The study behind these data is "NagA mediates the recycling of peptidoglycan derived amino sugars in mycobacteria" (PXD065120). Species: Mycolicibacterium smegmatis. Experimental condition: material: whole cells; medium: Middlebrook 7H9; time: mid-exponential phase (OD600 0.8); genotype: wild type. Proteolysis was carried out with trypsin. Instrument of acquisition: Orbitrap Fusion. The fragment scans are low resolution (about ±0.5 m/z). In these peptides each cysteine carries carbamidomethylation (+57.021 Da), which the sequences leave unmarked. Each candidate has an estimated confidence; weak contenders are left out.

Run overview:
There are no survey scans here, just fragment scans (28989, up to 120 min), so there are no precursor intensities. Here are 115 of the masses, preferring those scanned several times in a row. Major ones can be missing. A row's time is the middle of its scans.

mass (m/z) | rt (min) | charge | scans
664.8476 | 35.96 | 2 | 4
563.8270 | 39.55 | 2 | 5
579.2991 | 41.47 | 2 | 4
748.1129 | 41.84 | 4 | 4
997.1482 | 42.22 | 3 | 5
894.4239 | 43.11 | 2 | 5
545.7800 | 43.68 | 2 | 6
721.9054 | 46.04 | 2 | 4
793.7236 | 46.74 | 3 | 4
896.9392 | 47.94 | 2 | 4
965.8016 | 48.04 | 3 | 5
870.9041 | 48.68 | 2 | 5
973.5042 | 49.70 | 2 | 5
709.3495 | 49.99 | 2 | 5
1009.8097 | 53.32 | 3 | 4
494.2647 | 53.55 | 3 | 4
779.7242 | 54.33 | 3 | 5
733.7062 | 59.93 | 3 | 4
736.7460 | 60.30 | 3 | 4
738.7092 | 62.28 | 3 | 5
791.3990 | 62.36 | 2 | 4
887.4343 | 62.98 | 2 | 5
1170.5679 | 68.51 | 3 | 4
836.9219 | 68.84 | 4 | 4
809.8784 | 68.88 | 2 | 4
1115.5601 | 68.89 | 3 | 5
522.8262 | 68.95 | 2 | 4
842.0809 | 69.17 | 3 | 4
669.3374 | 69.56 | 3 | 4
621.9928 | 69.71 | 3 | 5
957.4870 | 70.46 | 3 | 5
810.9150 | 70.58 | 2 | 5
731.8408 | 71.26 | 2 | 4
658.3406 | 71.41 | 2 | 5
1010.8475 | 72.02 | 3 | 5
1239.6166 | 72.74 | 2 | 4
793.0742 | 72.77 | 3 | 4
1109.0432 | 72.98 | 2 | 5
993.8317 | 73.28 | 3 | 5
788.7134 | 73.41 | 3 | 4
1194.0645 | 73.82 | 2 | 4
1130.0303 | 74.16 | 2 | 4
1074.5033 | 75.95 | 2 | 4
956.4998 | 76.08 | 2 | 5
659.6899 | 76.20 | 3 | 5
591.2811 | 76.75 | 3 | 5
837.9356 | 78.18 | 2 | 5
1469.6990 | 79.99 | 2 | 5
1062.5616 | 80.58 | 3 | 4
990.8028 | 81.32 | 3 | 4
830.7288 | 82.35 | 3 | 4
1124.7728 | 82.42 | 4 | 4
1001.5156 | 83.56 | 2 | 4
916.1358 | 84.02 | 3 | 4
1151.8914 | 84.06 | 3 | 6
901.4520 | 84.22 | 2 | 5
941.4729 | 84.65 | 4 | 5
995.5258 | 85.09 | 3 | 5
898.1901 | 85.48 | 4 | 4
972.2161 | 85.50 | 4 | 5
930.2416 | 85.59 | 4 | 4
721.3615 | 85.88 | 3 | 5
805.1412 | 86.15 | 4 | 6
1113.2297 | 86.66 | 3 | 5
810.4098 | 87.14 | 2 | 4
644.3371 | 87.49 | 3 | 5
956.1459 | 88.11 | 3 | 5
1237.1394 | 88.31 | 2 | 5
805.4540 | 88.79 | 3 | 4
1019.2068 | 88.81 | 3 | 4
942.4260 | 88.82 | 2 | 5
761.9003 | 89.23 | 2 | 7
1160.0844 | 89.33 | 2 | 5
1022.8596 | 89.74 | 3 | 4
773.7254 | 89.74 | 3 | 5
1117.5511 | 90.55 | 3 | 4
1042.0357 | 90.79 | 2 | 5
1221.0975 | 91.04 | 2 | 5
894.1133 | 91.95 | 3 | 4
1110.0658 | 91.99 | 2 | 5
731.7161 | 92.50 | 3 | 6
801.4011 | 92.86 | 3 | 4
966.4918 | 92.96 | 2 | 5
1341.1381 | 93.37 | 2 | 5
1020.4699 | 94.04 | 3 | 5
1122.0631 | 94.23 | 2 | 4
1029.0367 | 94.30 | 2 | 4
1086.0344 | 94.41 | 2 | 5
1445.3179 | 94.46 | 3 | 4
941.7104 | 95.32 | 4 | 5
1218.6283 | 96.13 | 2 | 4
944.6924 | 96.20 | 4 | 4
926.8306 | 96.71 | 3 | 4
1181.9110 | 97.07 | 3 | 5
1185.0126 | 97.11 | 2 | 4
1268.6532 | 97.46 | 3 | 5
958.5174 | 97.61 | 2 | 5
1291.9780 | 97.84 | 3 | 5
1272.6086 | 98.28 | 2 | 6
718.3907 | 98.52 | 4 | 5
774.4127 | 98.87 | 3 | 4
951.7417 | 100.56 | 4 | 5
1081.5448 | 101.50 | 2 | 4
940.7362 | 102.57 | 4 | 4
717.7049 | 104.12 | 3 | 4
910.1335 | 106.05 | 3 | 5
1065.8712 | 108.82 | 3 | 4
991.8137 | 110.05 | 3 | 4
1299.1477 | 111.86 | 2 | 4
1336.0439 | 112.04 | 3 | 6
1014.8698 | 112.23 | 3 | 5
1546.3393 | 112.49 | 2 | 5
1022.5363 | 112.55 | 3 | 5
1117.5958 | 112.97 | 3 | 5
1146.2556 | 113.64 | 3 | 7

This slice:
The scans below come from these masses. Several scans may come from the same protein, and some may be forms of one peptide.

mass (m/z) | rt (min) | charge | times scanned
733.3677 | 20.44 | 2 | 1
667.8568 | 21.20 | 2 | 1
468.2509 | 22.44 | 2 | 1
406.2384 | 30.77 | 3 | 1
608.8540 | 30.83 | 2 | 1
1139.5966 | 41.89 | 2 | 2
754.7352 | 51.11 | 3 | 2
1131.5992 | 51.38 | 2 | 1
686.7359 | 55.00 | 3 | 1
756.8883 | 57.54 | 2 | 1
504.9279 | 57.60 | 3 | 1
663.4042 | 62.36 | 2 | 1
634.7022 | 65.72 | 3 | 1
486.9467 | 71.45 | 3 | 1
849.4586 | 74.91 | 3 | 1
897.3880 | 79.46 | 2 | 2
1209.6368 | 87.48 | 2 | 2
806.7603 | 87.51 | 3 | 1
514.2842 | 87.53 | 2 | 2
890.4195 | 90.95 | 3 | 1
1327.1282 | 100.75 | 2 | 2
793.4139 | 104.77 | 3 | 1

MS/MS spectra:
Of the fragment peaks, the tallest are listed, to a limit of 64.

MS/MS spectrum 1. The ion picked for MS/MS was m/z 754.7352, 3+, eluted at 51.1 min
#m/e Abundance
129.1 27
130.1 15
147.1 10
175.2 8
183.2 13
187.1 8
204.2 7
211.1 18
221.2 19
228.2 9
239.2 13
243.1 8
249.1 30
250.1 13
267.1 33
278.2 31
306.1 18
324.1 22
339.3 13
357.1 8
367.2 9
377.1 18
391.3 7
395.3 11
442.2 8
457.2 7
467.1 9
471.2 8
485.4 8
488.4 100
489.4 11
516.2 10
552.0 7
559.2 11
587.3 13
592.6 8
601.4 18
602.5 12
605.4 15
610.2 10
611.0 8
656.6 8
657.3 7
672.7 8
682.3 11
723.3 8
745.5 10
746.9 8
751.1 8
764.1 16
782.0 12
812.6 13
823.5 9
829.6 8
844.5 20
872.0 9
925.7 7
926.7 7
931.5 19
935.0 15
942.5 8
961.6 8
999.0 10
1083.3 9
Peak labels:
147.1	y1 +K
278.2	y2 +M
391.3	y3 +I
488.4	y4 +P
601.4	y5 +I
844.5	y8 +SGV
931.5	y9 +S
999.0	y19^2+
267.1	b2 +EH
324.1	b3 +G
395.3	b4 +A
605.4	b6 +PI
782.0	b15^2+
129.1	y1-H2O
471.2	y4-NH3
925.7	y17-H2O^2+
249.1	b2-H2O
942.5	b9-H2O
239.2	a2
367.2	b7^2+ or a4
587.3	y11^2+ or b6-H2O
489.4	y4 isotope
Hits:
1. EHGAPIKNIENQSSGVIPIMK	99%
Protein: Ribonucleoside-diphosphate reductase subunit alpha 1 (nrdE1, P0CG99)

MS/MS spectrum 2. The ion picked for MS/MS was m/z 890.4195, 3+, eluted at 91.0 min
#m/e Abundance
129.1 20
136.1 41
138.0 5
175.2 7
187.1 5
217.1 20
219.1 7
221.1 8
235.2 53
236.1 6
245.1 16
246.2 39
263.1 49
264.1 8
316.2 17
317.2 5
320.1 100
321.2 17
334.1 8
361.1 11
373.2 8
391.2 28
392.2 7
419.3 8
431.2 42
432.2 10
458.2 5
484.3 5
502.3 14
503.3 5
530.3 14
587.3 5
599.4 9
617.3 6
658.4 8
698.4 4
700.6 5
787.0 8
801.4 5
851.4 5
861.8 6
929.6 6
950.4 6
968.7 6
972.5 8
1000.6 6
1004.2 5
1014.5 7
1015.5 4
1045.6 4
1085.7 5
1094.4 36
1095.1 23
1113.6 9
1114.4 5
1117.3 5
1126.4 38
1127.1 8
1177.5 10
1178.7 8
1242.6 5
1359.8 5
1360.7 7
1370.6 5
Peak labels:
175.2	y1 +R
246.2	y2 +A
361.1	y3 +D
851.4	y7
1014.5	y8 +Y
1177.5	y9 +Y
861.8	y14^2+
1004.2	y17^2+ +ADV
1126.4	y19^2+ +PF
263.1	b2 +VY
320.1	b3 +G
419.3	b4 +V
458.2	y4-H2O
245.1	b2-H2O
235.2	a2
391.2	a4
136.1	immonium Y
1015.5	y8 isotope
Hits:
1. VYGVPFADVSVTEKYYEM(+15.99)VDDAR	99%
Protein: Ribonucleoside-diphosphate reductase subunit alpha 1 (nrdE1, P0CG99)

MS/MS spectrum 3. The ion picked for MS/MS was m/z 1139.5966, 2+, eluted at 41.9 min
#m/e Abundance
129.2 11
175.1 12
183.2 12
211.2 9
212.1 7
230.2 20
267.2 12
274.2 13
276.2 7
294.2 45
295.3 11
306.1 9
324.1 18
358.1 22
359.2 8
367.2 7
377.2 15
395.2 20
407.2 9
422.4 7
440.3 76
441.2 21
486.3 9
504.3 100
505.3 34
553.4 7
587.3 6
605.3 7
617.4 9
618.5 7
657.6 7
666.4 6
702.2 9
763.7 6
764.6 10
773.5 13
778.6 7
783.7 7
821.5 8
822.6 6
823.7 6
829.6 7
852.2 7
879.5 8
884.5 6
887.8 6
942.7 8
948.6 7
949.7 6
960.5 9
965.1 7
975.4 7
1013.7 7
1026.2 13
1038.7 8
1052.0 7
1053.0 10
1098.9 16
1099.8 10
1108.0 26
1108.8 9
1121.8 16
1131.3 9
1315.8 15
Compared with scan 1, the neutral mass is about 15.99 Da heavier. Shared peaks include that scan's b2, b3, b4 and b6. Shifted by that mass: scan 1's y2 to 294.2, y3 to 407.2, y4 to 504.3, y5 to 617.4.
Peak labels:
294.2	y2 +M(+15.99)K
407.2	y3 +I
504.3	y4 +P
617.4	y5 +I
773.5	y7 +GV
267.2	b2 +EH
324.1	b3 +G
395.2	b4 +A
605.3	b6 +PI
960.5	b9 +KNI
666.4	b12^2+ +ENQ
129.2	y1-H2O
276.2	y2-H2O
486.3	y4-H2O
764.6	y14-H2O^2+
306.1	b3-H2O
377.2	b4-H2O
587.3	b6-H2O
829.6	b8-H2O
367.2	a4
505.3	y4 isotope
Hits:
1. EHGAPIKNIENQSSGVIPIM(+15.99)K	99%
Protein: Ribonucleoside-diphosphate reductase subunit alpha 1 (nrdE1, P0CG99)

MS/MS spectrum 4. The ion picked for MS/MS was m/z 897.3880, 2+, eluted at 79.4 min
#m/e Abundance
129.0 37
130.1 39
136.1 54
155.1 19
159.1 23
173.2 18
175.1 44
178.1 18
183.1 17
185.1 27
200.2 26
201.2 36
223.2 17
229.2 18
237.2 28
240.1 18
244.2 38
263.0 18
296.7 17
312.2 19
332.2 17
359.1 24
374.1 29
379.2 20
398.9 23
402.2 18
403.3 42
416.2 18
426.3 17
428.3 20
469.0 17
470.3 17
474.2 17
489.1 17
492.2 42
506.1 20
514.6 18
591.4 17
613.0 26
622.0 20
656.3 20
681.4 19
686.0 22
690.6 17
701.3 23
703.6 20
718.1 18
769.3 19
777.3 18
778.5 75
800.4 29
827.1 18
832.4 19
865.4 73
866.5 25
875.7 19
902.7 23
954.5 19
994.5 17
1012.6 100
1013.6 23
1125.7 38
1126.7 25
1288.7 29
Peak labels:
175.1	y1 +R
403.3	y3 +VE
681.4	y5 +YD
778.5	y6 +P
865.4	y7 +S
1012.6	y8 +F
1125.7	y9 +L
1288.7	y10 +Y
244.2	b2 +NE
359.1	b3 +D
506.1	b4 +M(+15.99)
994.5	y8-H2O
489.1	b4-NH3
136.1	immonium Y
866.5	y7 isotope
1013.6	y8 isotope
1126.7	y9 isotope
Hits:
1. NEDM(+15.99)YLFSPYDVER	99%
Protein: Ribonucleoside-diphosphate reductase subunit alpha 1 (nrdE1, P0CG99)

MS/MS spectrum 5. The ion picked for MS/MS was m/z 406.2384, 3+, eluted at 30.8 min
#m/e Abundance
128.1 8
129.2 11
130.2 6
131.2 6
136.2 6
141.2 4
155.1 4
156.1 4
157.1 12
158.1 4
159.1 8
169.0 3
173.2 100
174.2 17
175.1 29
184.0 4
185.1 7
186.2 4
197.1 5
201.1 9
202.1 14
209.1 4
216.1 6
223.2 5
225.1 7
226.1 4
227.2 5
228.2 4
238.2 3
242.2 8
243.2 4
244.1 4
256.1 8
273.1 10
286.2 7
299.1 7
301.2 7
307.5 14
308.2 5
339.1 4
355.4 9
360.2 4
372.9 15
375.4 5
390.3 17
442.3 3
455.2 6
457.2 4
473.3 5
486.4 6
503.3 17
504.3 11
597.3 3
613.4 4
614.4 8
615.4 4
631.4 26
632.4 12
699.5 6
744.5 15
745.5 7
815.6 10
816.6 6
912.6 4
Peak labels:
175.1	y1 +R
390.3	y3 +SK
503.3	y4 +L
631.4	y5 +Q
744.5	y6 +L
372.9	y6^2+
815.6	y7 +A
201.1	b2 +SI
473.3	b5 +NSA
157.1	y1-H2O
286.2	y2-NH3
486.4	y4-NH3
613.4	y5-H2O
614.4	y5-NH3
455.2	b5-H2O
173.2	a2
615.4	y5-NH3 isotope
632.4	y5 isotope
745.5	y6 isotope
816.6	y7 isotope
Hits:
1. SINSALQLSKR	99%
Protein: Ribonucleoside-diphosphate reductase subunit alpha 1 (nrdE1, P0CG99)

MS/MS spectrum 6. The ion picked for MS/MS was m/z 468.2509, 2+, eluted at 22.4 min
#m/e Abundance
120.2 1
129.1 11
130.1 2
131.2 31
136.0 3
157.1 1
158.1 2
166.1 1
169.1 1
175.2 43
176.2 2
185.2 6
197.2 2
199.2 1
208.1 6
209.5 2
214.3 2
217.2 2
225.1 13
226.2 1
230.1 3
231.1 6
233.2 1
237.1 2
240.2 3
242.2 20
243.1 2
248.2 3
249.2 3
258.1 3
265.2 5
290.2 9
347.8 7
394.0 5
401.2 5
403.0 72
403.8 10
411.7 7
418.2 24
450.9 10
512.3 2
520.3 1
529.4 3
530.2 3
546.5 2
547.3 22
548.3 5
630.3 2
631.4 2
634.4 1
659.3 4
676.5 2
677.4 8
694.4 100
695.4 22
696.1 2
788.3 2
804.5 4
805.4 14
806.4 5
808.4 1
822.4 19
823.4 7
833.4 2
Peak labels:
175.2	y1 +R
290.2	y2 +D
418.2	y3 +K
547.3	y4 +E
694.4	y5 +F
347.8	y5^2+
822.4	y6 +Q
411.7	y6^2+
242.2	b2 +IQ
158.1	y1-NH3
401.2	y3-NH3
529.4	y4-H2O
677.4	y5-NH3
804.5	y6-H2O
805.4	y6-NH3
403.0	y6-H2O^2+
225.1	b2-NH3
214.3	a2
548.3	y4 isotope
695.4	y5 isotope
806.4	y6-NH3 isotope
823.4	y6 isotope
Hits:
1. IQFEKDR	99%
Protein: Ribonucleoside-diphosphate reductase subunit alpha 1 (nrdE1, P0CG99)

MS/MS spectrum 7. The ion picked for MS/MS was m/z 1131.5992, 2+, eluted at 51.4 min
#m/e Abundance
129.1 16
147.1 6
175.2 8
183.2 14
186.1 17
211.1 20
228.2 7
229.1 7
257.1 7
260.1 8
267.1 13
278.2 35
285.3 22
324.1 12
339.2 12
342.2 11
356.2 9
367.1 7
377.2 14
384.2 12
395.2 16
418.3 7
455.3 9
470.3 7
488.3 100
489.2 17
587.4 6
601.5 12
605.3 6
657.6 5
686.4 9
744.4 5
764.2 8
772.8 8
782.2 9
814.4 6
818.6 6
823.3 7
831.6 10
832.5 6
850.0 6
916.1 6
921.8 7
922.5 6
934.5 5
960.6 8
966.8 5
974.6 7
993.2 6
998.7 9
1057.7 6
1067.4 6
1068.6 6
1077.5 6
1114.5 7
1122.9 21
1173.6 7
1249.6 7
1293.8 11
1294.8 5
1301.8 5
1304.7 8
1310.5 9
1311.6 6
Same neutral mass as scan 1, at another charge and at about the same time. The peaks in common include scan 1's b3, b4, b6, y1, y2, y4, y5 and y19^2+.
Peak labels:
147.1	y1 +K
278.2	y2 +M
488.3	y4 +PI
601.5	y5 +I
1173.6	y11
934.5	y17^2+
998.7	y19^2+ +GA
267.1	b2 +EH
324.1	b3 +G
395.2	b4 +A
605.3	b6 +PI
960.6	b9 +KNI
831.6	b16^2+
129.1	y1-H2O
260.1	y2-H2O
470.3	y4-H2O
377.2	b4-H2O
367.1	a4
1122.9	precursor-H2O^2+
489.2	y4 isotope
Hits:
1. EHGAPIKNIENQSSGVIPIMK	99%
Protein: Ribonucleoside-diphosphate reductase subunit alpha 1 (nrdE1, P0CG99)

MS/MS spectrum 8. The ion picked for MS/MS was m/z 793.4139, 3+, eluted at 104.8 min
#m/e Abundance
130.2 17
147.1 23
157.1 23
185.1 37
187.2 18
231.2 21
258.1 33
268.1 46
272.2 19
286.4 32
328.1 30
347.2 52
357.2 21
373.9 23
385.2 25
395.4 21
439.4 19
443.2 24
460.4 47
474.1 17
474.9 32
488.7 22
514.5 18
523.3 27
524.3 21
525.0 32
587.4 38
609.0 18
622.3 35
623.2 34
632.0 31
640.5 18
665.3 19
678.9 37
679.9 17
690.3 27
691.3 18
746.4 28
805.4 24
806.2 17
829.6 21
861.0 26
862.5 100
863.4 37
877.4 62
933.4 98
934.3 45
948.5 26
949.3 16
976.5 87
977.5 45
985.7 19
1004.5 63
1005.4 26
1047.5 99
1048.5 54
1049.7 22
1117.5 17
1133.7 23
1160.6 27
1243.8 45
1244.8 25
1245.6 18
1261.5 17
Peak labels:
147.1	y1 +K
347.2	y3 +AE
460.4	y4 +L
690.3	y6 +TE
805.4	y7 +D
862.5	y8 +G
933.4	y9 +A
1004.5	y10 +A
1117.5	y11 +L
746.4	b6
373.9	b6^2+
877.4	b7 +M
439.4	b7^2+
976.5	b8 +V
488.7	b8^2+
1047.5	b9 +A
1160.6	b10 +L
1261.5	b11 +T
443.2	y4-NH3
622.3	b11-H2O^2+
678.9	b12-H2O^2+
863.4	y8 isotope
934.3	y9 isotope
977.5	b8 isotope
1005.4	y10 isotope
1048.5	b9 isotope
Hits:
1. FEDRVVMVALTLAAGDTELAEK	99%
Protein: Ribonucleoside-diphosphate reductase subunit alpha 1 (nrdE1, P0CG99)

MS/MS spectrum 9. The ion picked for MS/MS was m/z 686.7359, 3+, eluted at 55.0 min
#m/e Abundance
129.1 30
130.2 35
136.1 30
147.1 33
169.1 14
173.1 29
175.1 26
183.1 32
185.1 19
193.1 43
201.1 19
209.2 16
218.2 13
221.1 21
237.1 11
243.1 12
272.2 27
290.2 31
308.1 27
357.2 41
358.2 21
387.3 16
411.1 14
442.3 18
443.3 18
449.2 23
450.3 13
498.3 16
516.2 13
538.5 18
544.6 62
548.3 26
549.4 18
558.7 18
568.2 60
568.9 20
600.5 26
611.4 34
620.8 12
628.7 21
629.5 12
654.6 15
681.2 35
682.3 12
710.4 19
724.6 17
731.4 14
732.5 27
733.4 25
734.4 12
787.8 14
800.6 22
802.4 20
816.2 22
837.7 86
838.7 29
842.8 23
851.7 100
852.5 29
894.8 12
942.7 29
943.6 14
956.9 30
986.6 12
Peak labels:
147.1	y1 +K
357.2	y3 +PI
894.8	y17^2+
136.1	b3^2+ +RGG
498.3	b6 +GVA
837.7	b9 +LLL
654.6	b13^2+
787.8	b15^2+ +EH
816.2	b16^2+ +G
851.7	b17^2+ +A
956.9	b19^2+ +PI
129.1	a1 or y1-H2O
544.6	b16^3+ or y15^3+
568.2	y10^2+ or b17^3+
611.4	b7 or y11^2+
724.6	b8 or y13^2+
838.7	b9 isotope
Hits:
1. RGGGVALLLSNIREHGAPIK	99%
Protein: Ribonucleoside-diphosphate reductase subunit alpha 1 (nrdE1, P0CG99)

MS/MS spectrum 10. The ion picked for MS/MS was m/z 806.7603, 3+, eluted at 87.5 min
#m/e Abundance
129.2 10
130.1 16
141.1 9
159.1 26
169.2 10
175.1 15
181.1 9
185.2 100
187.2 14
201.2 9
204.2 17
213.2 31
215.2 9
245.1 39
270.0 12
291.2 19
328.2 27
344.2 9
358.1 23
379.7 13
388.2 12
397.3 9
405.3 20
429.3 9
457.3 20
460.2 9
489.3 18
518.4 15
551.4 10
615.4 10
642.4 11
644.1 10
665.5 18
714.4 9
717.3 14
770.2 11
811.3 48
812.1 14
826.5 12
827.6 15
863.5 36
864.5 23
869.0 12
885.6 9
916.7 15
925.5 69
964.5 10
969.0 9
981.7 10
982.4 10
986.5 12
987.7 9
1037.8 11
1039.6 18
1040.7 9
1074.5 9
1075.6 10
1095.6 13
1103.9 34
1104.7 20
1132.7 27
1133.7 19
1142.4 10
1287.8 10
Peak labels:
204.2	y2 +GK
291.2	y3 +S
405.3	y4 +N
518.4	y5 +L
863.5	y8 +PTF
964.5	y9 +T
1132.7	y11 +PA
811.3	y15^2+
925.5	y17^2+ +ID
981.7	y18^2+ +I
1103.9	y20^2+ +DE
213.2	b2 +LV
328.2	b3 +D
457.3	b4 +E
644.1	b11^2+
129.2	y1-H2O
130.1	y1-NH3
185.2	a2
429.3	a4
665.5	y6 or b6-H2O
864.5	y8 isotope
1133.7	y11 isotope
Hits:
1. LVDEIIDGRFQPATPTFLNSGK	99%
Protein: Ribonucleoside-diphosphate reductase subunit alpha 1 (nrdE1, P0CG99)

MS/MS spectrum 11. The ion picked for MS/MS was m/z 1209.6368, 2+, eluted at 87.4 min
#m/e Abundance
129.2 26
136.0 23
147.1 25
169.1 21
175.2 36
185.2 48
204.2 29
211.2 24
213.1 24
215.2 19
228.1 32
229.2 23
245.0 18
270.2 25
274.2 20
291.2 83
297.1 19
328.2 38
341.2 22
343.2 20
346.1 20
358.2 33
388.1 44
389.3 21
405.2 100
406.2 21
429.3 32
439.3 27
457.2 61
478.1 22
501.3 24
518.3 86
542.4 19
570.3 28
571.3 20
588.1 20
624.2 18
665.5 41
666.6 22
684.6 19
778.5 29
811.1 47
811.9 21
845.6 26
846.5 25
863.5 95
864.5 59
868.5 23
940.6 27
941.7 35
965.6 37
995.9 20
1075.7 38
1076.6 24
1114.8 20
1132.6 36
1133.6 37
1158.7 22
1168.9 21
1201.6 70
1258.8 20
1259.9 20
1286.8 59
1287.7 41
Same neutral mass as scan 10, in a different charge state and at about the same time. Recurring here: that scan's b4, y2, y3, y4, y5, y8, y11 and y15^2+.
Peak labels:
147.1	y1 +K
204.2	y2 +G
291.2	y3 +S
405.2	y4 +N
518.3	y5 +L
863.5	y8 +PTF
1132.6	y11 +PAT
811.1	y15^2+
213.1	b2 +LV
328.2	b3 +D
457.2	b4 +E
570.3	b5 +I
1158.7	b10
1286.8	b11 +Q
778.5	b14^2+ +PAT
129.2	y1-H2O
274.2	y3-NH3
501.3	y5-NH3
845.6	y8-H2O
439.3	b4-H2O
185.2	a2
429.3	a4
542.4	a5
665.5	y6 or b6-H2O
868.5	y16^2+ or b16-H2O^2+
406.2	y4 isotope
864.5	y8 isotope
1287.7	b11 isotope
Hits:
1. LVDEIIDGRFQPATPTFLNSGK	99%
Protein: Ribonucleoside-diphosphate reductase subunit alpha 1 (nrdE1, P0CG99)

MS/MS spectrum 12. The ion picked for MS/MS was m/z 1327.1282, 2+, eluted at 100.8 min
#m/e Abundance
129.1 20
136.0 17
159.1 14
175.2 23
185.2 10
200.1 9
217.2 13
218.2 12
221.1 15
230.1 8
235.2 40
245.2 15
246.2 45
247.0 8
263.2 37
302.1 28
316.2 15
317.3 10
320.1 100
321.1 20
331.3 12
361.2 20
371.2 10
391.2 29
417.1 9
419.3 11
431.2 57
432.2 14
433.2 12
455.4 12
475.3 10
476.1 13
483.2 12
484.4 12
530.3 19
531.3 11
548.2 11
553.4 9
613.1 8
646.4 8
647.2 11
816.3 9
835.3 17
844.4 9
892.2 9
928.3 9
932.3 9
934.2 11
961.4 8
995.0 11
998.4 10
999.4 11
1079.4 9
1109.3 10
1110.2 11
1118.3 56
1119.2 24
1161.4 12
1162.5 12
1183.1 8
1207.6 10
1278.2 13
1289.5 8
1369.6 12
Against scan 2, the neutral mass is about 15.99 Da lighter. Recurring here: that scan's b2, b3, b4, y1, y2 and y3. Shifted by that mass, divided by the ion's charge: that scan's y7 to 835.3, y8 to 998.4, y9 to 1161.4, y19^2+ to 1118.3.
Peak labels:
175.2	y1 +R
246.2	y2 +A
361.2	y3 +D
476.1	y4 +D
835.3	y7 +EMV
998.4	y8 +Y
1161.4	y9 +Y
1289.5	y10 +K
1118.3	y19^2+
263.2	b2 +VY
320.1	b3 +G
419.3	b4 +V
245.2	b2-H2O
302.1	b3-H2O
235.2	a2
391.2	a4
136.0	immonium Y
Hits:
1. VYGVPFADVSVTEKYYEMVDDAR	99%
Protein: Ribonucleoside-diphosphate reductase subunit alpha 1 (nrdE1, P0CG99)

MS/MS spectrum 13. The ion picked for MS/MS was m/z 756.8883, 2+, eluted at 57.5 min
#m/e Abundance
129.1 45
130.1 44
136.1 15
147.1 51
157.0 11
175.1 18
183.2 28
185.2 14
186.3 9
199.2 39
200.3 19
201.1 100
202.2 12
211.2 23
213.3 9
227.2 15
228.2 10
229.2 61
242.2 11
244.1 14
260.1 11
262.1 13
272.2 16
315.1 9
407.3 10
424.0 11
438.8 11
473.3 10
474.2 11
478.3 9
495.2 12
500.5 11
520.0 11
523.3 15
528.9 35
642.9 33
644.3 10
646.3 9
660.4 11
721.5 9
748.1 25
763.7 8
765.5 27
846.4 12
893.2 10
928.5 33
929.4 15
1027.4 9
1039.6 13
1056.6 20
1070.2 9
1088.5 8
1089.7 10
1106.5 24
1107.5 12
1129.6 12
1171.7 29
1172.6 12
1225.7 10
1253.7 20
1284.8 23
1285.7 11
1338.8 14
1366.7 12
Peak labels:
147.1	y1 +K
260.1	y2 +I
407.3	y3 +F
765.5	y6 +SRD
928.5	y7 +Y
1056.6	y8 +Q
528.9	y8^2+
1171.7	y9 +D
1284.8	y10 +L
642.9	y10^2+
229.2	b2 +EV
1106.5	b9
1253.7	b10 +F
1366.7	b11 +I
129.1	y1-H2O
242.2	y2-H2O
211.2	b2-H2O
1088.5	b9-H2O
201.1	a2
1225.7	a10
1338.8	a11
748.1	precursor-H2O^2+
136.1	immonium Y
929.4	y7 isotope
1107.5	b9 isotope
1172.6	y9 isotope
1285.7	y10 isotope
Hits:
1. EVLDQYSRDFIK	99%
Protein: Ribonucleoside-diphosphate reductase subunit alpha 1 (nrdE1, P0CG99)

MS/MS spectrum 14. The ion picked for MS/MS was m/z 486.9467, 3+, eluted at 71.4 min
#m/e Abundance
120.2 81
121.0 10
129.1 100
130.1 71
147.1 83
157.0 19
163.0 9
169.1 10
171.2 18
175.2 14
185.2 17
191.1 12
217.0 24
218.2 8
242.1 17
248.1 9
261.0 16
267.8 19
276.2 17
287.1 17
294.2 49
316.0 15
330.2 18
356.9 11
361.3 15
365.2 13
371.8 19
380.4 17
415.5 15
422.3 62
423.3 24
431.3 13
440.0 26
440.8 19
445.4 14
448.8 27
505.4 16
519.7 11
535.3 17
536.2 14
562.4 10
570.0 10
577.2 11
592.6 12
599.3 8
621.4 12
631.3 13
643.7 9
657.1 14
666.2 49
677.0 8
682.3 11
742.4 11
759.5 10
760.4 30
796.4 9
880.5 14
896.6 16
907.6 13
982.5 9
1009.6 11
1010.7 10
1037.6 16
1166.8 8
Peak labels:
147.1	y1 +K
294.2	y2 +F
365.2	y3 +A
422.3	y4 +G
535.3	y5 +L
682.3	y6 +F
880.5	y8 +PT
592.6	y10^2+ +RF
666.2	y11^2+ +F
276.2	b2 +KF
1037.6	b8
129.1	y1-H2O
562.4	b4-NH3
759.5	b6-H2O
380.4	b6-H2O^2+
248.1	a2
657.1	b11^2+ or y11-H2O^2+
120.2	immonium F
423.3	y4 isotope
Hits:
1. KFRFPTFLGAFK	99%
Protein: Ribonucleoside-diphosphate reductase subunit alpha 1 (nrdE1, P0CG99)

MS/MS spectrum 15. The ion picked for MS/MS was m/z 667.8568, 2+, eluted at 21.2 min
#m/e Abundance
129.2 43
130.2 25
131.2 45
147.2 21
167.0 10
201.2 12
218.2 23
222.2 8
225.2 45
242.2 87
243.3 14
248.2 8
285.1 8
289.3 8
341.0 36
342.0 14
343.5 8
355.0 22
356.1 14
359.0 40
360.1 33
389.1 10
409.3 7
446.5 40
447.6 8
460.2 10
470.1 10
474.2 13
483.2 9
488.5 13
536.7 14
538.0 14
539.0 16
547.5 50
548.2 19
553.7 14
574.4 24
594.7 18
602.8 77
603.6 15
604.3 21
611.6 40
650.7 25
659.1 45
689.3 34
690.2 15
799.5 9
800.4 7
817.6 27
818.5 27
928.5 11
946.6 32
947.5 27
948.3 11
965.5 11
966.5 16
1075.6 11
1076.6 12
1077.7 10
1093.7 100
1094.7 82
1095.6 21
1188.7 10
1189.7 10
Relative to scan 6, this peptide measures about 399.21 Da heavier. Recurring here: scan 6's b2. Moved by the same mass: scan 6's y1 to 574.4 (y5 here), y2 to 689.3 (y6 here), y3 to 817.6 (y7 here), y4 to 946.6 (y8 here), y5 to 1093.7 (y9 here).
Peak labels:
147.2	y1 +K
218.2	y2 +A
289.3	y3 +A
574.4	y5 +RE
689.3	y6 +D
817.6	y7 +K
409.3	y7^2+
946.6	y8 +E
1093.7	y9 +F
547.5	y9^2+
611.6	y10^2+ +Q
242.2	b2 +IQ
389.1	b3 +F
1188.7	b10
129.2	y1-H2O
201.2	y2-NH3
799.5	y7-H2O
928.5	y8-H2O
1075.6	y9-H2O
1076.6	y9-NH3
225.2	b2-NH3
659.1	precursor-H2O^2+
690.2	y6 isotope
1077.7	y9-NH3 isotope
1094.7	y9 isotope
Hits:
1. IQFEKDREAAK	99%
Protein: Ribonucleoside-diphosphate reductase subunit alpha 1 (nrdE1, P0CG99)

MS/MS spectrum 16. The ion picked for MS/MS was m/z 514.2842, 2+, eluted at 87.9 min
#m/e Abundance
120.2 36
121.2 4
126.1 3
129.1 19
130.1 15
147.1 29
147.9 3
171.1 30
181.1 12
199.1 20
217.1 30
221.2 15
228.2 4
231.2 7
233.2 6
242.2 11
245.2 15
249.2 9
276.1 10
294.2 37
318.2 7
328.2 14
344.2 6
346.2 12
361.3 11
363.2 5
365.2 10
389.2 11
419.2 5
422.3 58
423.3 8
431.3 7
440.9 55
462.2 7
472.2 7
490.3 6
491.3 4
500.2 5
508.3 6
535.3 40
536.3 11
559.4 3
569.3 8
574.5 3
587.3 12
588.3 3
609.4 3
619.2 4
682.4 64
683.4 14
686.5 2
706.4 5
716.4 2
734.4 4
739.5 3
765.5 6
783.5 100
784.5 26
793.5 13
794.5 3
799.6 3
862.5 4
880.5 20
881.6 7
Against scan 14, this peptide measures about 431.26 Da lighter. Recurring here: scan 14's y1, y2, y3, y4, y5, y6 and y8.
Peak labels:
147.1	y1 +K
294.2	y2 +F
365.2	y3 +A
422.3	y4 +G
535.3	y5 +L
682.4	y6 +F
783.5	y7 +T
880.5	y8 +P
440.9	y8^2+
245.2	b2 +FP
346.2	b3 +T
734.4	b7
129.1	y1-H2O
276.1	y2-H2O
765.5	y7-H2O
862.5	y8-H2O
328.2	b3-H2O
716.4	b7-H2O
217.1	a2
318.2	a3
706.4	a7
423.3	y4 isotope
536.3	y5 isotope
683.4	y6 isotope
784.5	y7 isotope
Hits:
1. FPTFLGAFK	99%
Protein: Ribonucleoside-diphosphate reductase subunit alpha 1 (nrdE1, P0CG99)

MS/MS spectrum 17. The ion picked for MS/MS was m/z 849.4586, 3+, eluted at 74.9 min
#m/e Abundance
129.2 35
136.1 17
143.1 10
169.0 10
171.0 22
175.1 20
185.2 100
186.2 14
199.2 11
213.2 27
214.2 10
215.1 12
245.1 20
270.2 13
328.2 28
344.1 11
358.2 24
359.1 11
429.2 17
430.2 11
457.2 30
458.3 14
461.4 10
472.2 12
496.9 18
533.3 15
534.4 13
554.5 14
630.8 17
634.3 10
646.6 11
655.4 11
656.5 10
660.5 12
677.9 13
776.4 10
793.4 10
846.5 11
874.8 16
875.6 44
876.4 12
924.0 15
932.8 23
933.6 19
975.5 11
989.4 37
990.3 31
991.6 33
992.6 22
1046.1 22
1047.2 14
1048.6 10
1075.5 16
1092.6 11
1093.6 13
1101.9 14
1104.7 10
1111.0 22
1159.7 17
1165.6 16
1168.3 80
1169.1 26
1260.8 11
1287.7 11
Against scan 10, the neutral mass is about 128.09 Da heavier. Recurring here: that scan's b2, b3 and b4. Moved by the same mass: scan 10's y4 to 533.3 (y5 here), y5 to 646.6 (y6 here), y8 to 991.6 (y9 here), y9 to 1092.6 (y10 here), y11 to 1260.8 (y12 here).
Peak labels:
533.3	y5
646.6	y6 +L
793.4	y7 +F
991.6	y9 +PT
1092.6	y10 +T
1260.8	y12 +PA
630.8	y12^2+
846.5	y15^2+ +RFQ
932.8	y17^2+ +DG
989.4	y18^2+ +I
213.2	b2 +LV
328.2	b3 +D
457.2	b4 +E
129.2	y1-H2O
776.4	y7-NH3
1075.5	y10-NH3
185.2	a2
655.4	a6
992.6	y9 isotope
Hits:
1. LVDEIIDGRFQPATPTFLNSGKK	99%
Protein: Ribonucleoside-diphosphate reductase subunit alpha 1 (nrdE1, P0CG99)

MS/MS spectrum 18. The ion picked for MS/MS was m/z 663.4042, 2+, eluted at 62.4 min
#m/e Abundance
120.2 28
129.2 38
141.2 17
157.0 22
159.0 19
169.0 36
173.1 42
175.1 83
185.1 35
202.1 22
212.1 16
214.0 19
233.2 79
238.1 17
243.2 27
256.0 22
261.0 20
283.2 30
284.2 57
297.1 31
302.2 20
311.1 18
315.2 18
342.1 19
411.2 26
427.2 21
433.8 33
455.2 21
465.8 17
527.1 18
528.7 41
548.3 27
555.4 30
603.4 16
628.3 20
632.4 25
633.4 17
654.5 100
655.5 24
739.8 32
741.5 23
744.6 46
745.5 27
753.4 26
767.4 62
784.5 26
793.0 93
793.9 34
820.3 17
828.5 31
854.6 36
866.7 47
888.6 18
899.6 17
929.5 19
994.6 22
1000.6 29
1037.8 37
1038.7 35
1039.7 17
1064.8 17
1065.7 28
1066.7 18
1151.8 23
Peak labels:
175.1	y1 +R
828.5	y7
899.6	y8 +A
528.7	y10^2+ +GV
214.0	b2 +RG
427.2	b5 +GGV
1151.8	b12
157.0	y1-H2O
311.1	b4-NH3
129.2	a1
243.2	a3
654.5	precursor-H2O^2+
Hits:
1. RGGGVALLLSNIR	99%
Protein: Ribonucleoside-diphosphate reductase subunit alpha 1 (nrdE1, P0CG99)

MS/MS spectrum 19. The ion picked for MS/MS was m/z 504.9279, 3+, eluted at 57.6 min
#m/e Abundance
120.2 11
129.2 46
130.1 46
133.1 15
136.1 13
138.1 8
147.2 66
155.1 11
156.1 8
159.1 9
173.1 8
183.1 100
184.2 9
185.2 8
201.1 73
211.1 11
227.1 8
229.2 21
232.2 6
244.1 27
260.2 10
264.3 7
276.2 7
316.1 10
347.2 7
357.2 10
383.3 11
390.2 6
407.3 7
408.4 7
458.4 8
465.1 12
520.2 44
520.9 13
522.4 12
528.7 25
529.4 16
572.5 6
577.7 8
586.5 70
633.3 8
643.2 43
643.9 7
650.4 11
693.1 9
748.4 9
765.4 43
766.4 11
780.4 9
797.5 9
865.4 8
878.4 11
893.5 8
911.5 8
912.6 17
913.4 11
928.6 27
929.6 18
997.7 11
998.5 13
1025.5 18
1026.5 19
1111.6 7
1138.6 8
The same neutral mass as scan 13, at another charge and at about the same time. The peaks in common include scan 13's b2, y1, y2, y3, y6, y7, y8^2+ and y10^2+.
Peak labels:
147.2	y1 +K
260.2	y2 +I
407.3	y3 +F
522.4	y4 +D
765.4	y6 +SR
383.3	y6^2+
928.6	y7 +Y
465.1	y7^2+
528.7	y8^2+ +Q
586.5	y9^2+ +D
643.2	y10^2+ +L
229.2	b2 +EV
748.4	b6
129.2	y1-H2O
130.1	y1-NH3
390.2	y3-NH3
911.5	y7-NH3
211.1	b2-H2O
201.1	a2
120.2	immonium F
136.1	immonium Y
766.4	y6 isotope
929.6	y7 isotope
Hits:
1. EVLDQYSRDFIK	99%
Protein: Ribonucleoside-diphosphate reductase subunit alpha 1 (nrdE1, P0CG99)

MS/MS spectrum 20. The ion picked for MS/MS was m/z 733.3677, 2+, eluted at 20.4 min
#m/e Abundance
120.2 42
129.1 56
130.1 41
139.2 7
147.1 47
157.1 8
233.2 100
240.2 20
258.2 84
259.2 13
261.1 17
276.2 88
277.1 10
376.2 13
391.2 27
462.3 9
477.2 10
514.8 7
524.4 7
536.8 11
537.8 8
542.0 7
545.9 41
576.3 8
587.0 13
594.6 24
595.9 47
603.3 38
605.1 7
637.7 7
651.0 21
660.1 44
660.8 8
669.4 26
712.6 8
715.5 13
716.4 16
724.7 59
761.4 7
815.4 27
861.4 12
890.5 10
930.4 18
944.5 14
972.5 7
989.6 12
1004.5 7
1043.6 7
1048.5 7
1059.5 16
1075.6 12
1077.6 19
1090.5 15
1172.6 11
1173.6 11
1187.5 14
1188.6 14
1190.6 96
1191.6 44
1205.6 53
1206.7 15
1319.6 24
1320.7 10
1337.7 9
Peak labels:
147.1	y1 +K
276.2	y2 +E
391.2	y3 +D
462.3	y4 +A
576.3	y5 +N
861.4	y7 +RE
989.6	y8 +K
1090.5	y9 +T
545.9	y9^2+
1205.6	y10 +D
603.3	y10^2+
660.1	y11^2+ +L
261.1	b2 +FL
376.2	b3 +D
477.2	b4 +T
761.4	b6 +KR
890.5	b7 +E
1004.5	b8 +N
1075.6	b9 +A
1190.6	b10 +D
595.9	b10^2+
1319.6	b11 +E
660.8	b11^2+
129.1	y1-H2O
258.2	y2-H2O
972.5	y8-NH3
536.8	y9-H2O^2+
1187.5	y10-H2O
1188.6	y10-NH3
651.0	y11-H2O^2+
1172.6	b10-H2O
1173.6	b10-NH3
233.2	a2
724.7	precursor-H2O^2+
1191.6	b10 isotope
1206.7	y10 isotope
1320.7	b11 isotope
Hits:
1. FLDTKRENADEK	99%
Protein: Ribonucleoside-diphosphate reductase subunit alpha 1 (nrdE1, P0CG99)

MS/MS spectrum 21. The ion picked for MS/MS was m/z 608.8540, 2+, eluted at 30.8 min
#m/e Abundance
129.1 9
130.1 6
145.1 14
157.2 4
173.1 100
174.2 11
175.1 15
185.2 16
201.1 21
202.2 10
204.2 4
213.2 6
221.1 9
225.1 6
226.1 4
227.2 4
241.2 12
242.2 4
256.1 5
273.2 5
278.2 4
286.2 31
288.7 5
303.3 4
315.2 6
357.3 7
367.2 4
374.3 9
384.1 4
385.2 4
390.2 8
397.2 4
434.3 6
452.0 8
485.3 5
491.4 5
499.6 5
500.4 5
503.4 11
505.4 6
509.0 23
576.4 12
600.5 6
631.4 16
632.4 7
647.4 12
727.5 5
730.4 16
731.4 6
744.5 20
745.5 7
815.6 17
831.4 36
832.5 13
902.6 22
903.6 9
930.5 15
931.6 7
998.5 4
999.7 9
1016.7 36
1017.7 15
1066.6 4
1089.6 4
Same neutral mass as scan 5, at another charge and at about the same time. The peaks in common include scan 5's b2, y1, y3, y4, y5, y6 and y7.
Peak labels:
175.1	y1 +R
303.3	y2 +K
390.2	y3 +S
503.4	y4 +L
631.4	y5 +Q
744.5	y6 +L
815.6	y7 +A
902.6	y8 +S
452.0	y8^2+
1016.7	y9 +N
509.0	y9^2+
201.1	b2 +SI
315.2	b3 +N
157.2	y1-H2O
286.2	y2-NH3
485.3	y4-H2O
727.5	y6-NH3
998.5	y9-H2O
999.7	y9-NH3
385.2	b4-NH3
173.1	a2
374.3	a4
632.4	y5 isotope
745.5	y6 isotope
903.6	y8 isotope
1017.7	y9 isotope
Hits:
1. SINSALQLSKR	99%
Protein: Ribonucleoside-diphosphate reductase subunit alpha 1 (nrdE1, P0CG99)

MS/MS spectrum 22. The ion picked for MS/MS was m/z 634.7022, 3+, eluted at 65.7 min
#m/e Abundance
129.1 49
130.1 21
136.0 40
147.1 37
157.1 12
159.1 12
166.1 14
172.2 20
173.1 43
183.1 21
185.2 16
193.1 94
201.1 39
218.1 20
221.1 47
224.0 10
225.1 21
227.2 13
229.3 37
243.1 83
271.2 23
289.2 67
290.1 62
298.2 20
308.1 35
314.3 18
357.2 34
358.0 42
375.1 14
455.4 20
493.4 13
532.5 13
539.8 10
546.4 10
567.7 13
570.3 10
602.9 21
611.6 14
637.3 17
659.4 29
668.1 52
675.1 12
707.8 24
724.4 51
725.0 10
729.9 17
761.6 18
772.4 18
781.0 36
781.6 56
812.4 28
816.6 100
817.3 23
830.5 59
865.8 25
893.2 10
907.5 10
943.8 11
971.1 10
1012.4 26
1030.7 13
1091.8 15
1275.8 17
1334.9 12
Compared with scan 9, this peptide measures about 156.10 Da lighter. Shared peaks include that scan's y1 and y3. Moved by the same mass, divided by the ion's charge: that scan's y17^2+ to 816.6 (y15^2+ here).
Peak labels:
147.1	y1 +K
357.2	y3 +PI
907.5	y8
611.6	y11^2+ +SNI
1334.9	y12 +L
668.1	y12^2+
724.4	y13^2+ +L
781.0	y14^2+ +L
816.6	y15^2+ +A
865.8	y16^2+ +V
172.2	b3 +GGG
271.2	b4 +V
455.4	b6 +AL
129.1	y1-H2O
314.3	a5
Hits:
1. GGGVALLLSNIREHGAPIK	99%
Protein: Ribonucleoside-diphosphate reductase subunit alpha 1 (nrdE1, P0CG99)

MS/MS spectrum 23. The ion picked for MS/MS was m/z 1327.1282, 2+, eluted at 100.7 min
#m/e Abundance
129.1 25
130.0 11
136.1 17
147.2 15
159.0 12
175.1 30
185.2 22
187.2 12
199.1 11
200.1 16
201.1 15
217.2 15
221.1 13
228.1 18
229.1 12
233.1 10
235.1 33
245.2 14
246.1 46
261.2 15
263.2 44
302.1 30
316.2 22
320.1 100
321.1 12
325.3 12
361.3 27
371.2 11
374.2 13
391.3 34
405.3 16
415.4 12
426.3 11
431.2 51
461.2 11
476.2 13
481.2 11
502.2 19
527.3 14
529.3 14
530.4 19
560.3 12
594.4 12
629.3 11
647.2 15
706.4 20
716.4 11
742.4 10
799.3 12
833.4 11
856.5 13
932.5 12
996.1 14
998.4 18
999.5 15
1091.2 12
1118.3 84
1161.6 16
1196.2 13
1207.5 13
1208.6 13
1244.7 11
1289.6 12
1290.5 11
The same precursor as scan 12 and at about the same time. The peaks in common include scan 12's y1, y2, y3, y4, y8, y9, y10 and y19^2+.
Peak labels:
175.1	y1 +R
246.1	y2 +A
361.3	y3 +D
476.2	y4 +D
998.4	y8
1161.6	y9 +Y
1289.6	y10 +K
996.1	y17^2+
1118.3	y19^2+ +PF
263.2	b2 +VY
320.1	b3 +G
228.1	y2-H2O
245.2	b2-H2O
302.1	b3-H2O
716.4	b7-H2O
235.1	a2
391.3	a4
706.4	a7 or y6
136.1	immonium Y
1290.5	y10 isotope
Hits:
1. VYGVPFADVSVTEKYYEMVDDAR	98%
Protein: Ribonucleoside-diphosphate reductase subunit alpha 1 (nrdE1, P0CG99)

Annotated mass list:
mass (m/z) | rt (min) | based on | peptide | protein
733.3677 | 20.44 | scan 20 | FLDTKRENADEK | nrdE1
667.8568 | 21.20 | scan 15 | IQFEKDREAAK | nrdE1
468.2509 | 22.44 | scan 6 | IQFEKDR | nrdE1
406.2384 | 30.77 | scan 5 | SINSALQLSKR | nrdE1
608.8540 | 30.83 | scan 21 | SINSALQLSKR | nrdE1
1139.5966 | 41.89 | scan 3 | EHGAPIKNIENQSSGVIPIM(+15.99)K | nrdE1
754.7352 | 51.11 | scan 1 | EHGAPIKNIENQSSGVIPIMK | nrdE1
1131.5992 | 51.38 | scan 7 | EHGAPIKNIENQSSGVIPIMK | nrdE1
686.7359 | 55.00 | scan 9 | RGGGVALLLSNIREHGAPIK | nrdE1
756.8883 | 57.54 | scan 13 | EVLDQYSRDFIK | nrdE1
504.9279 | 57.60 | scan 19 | EVLDQYSRDFIK | nrdE1
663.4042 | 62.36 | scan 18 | RGGGVALLLSNIR | nrdE1
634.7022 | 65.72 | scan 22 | GGGVALLLSNIREHGAPIK | nrdE1
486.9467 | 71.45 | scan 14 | KFRFPTFLGAFK | nrdE1
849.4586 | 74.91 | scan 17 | LVDEIIDGRFQPATPTFLNSGKK | nrdE1
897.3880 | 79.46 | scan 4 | NEDM(+15.99)YLFSPYDVER | nrdE1
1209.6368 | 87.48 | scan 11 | LVDEIIDGRFQPATPTFLNSGK | nrdE1
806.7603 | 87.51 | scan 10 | LVDEIIDGRFQPATPTFLNSGK | nrdE1
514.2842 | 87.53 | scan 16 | FPTFLGAFK | nrdE1
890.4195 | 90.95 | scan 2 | VYGVPFADVSVTEKYYEM(+15.99)VDDAR | nrdE1
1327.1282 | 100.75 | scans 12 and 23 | VYGVPFADVSVTEKYYEMVDDAR | nrdE1
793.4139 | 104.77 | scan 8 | FEDRVVMVALTLAAGDTELAEK | nrdE1

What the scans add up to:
- Scans 1, 2, 3, 4, 5, 6, 7, 8, 9, 10, 11, 12, 13, 14, 15, 16, 17, 18, 19, 20, 21, 22 and 23: 16 peptides of Ribonucleoside-diphosphate reductase subunit alpha 1 (nrdE1, P0CG99). These scans cover residues 40-50, 83-94, 104-115, 134-178, 201-244, 277-288 and 311-347 of its 722 residues.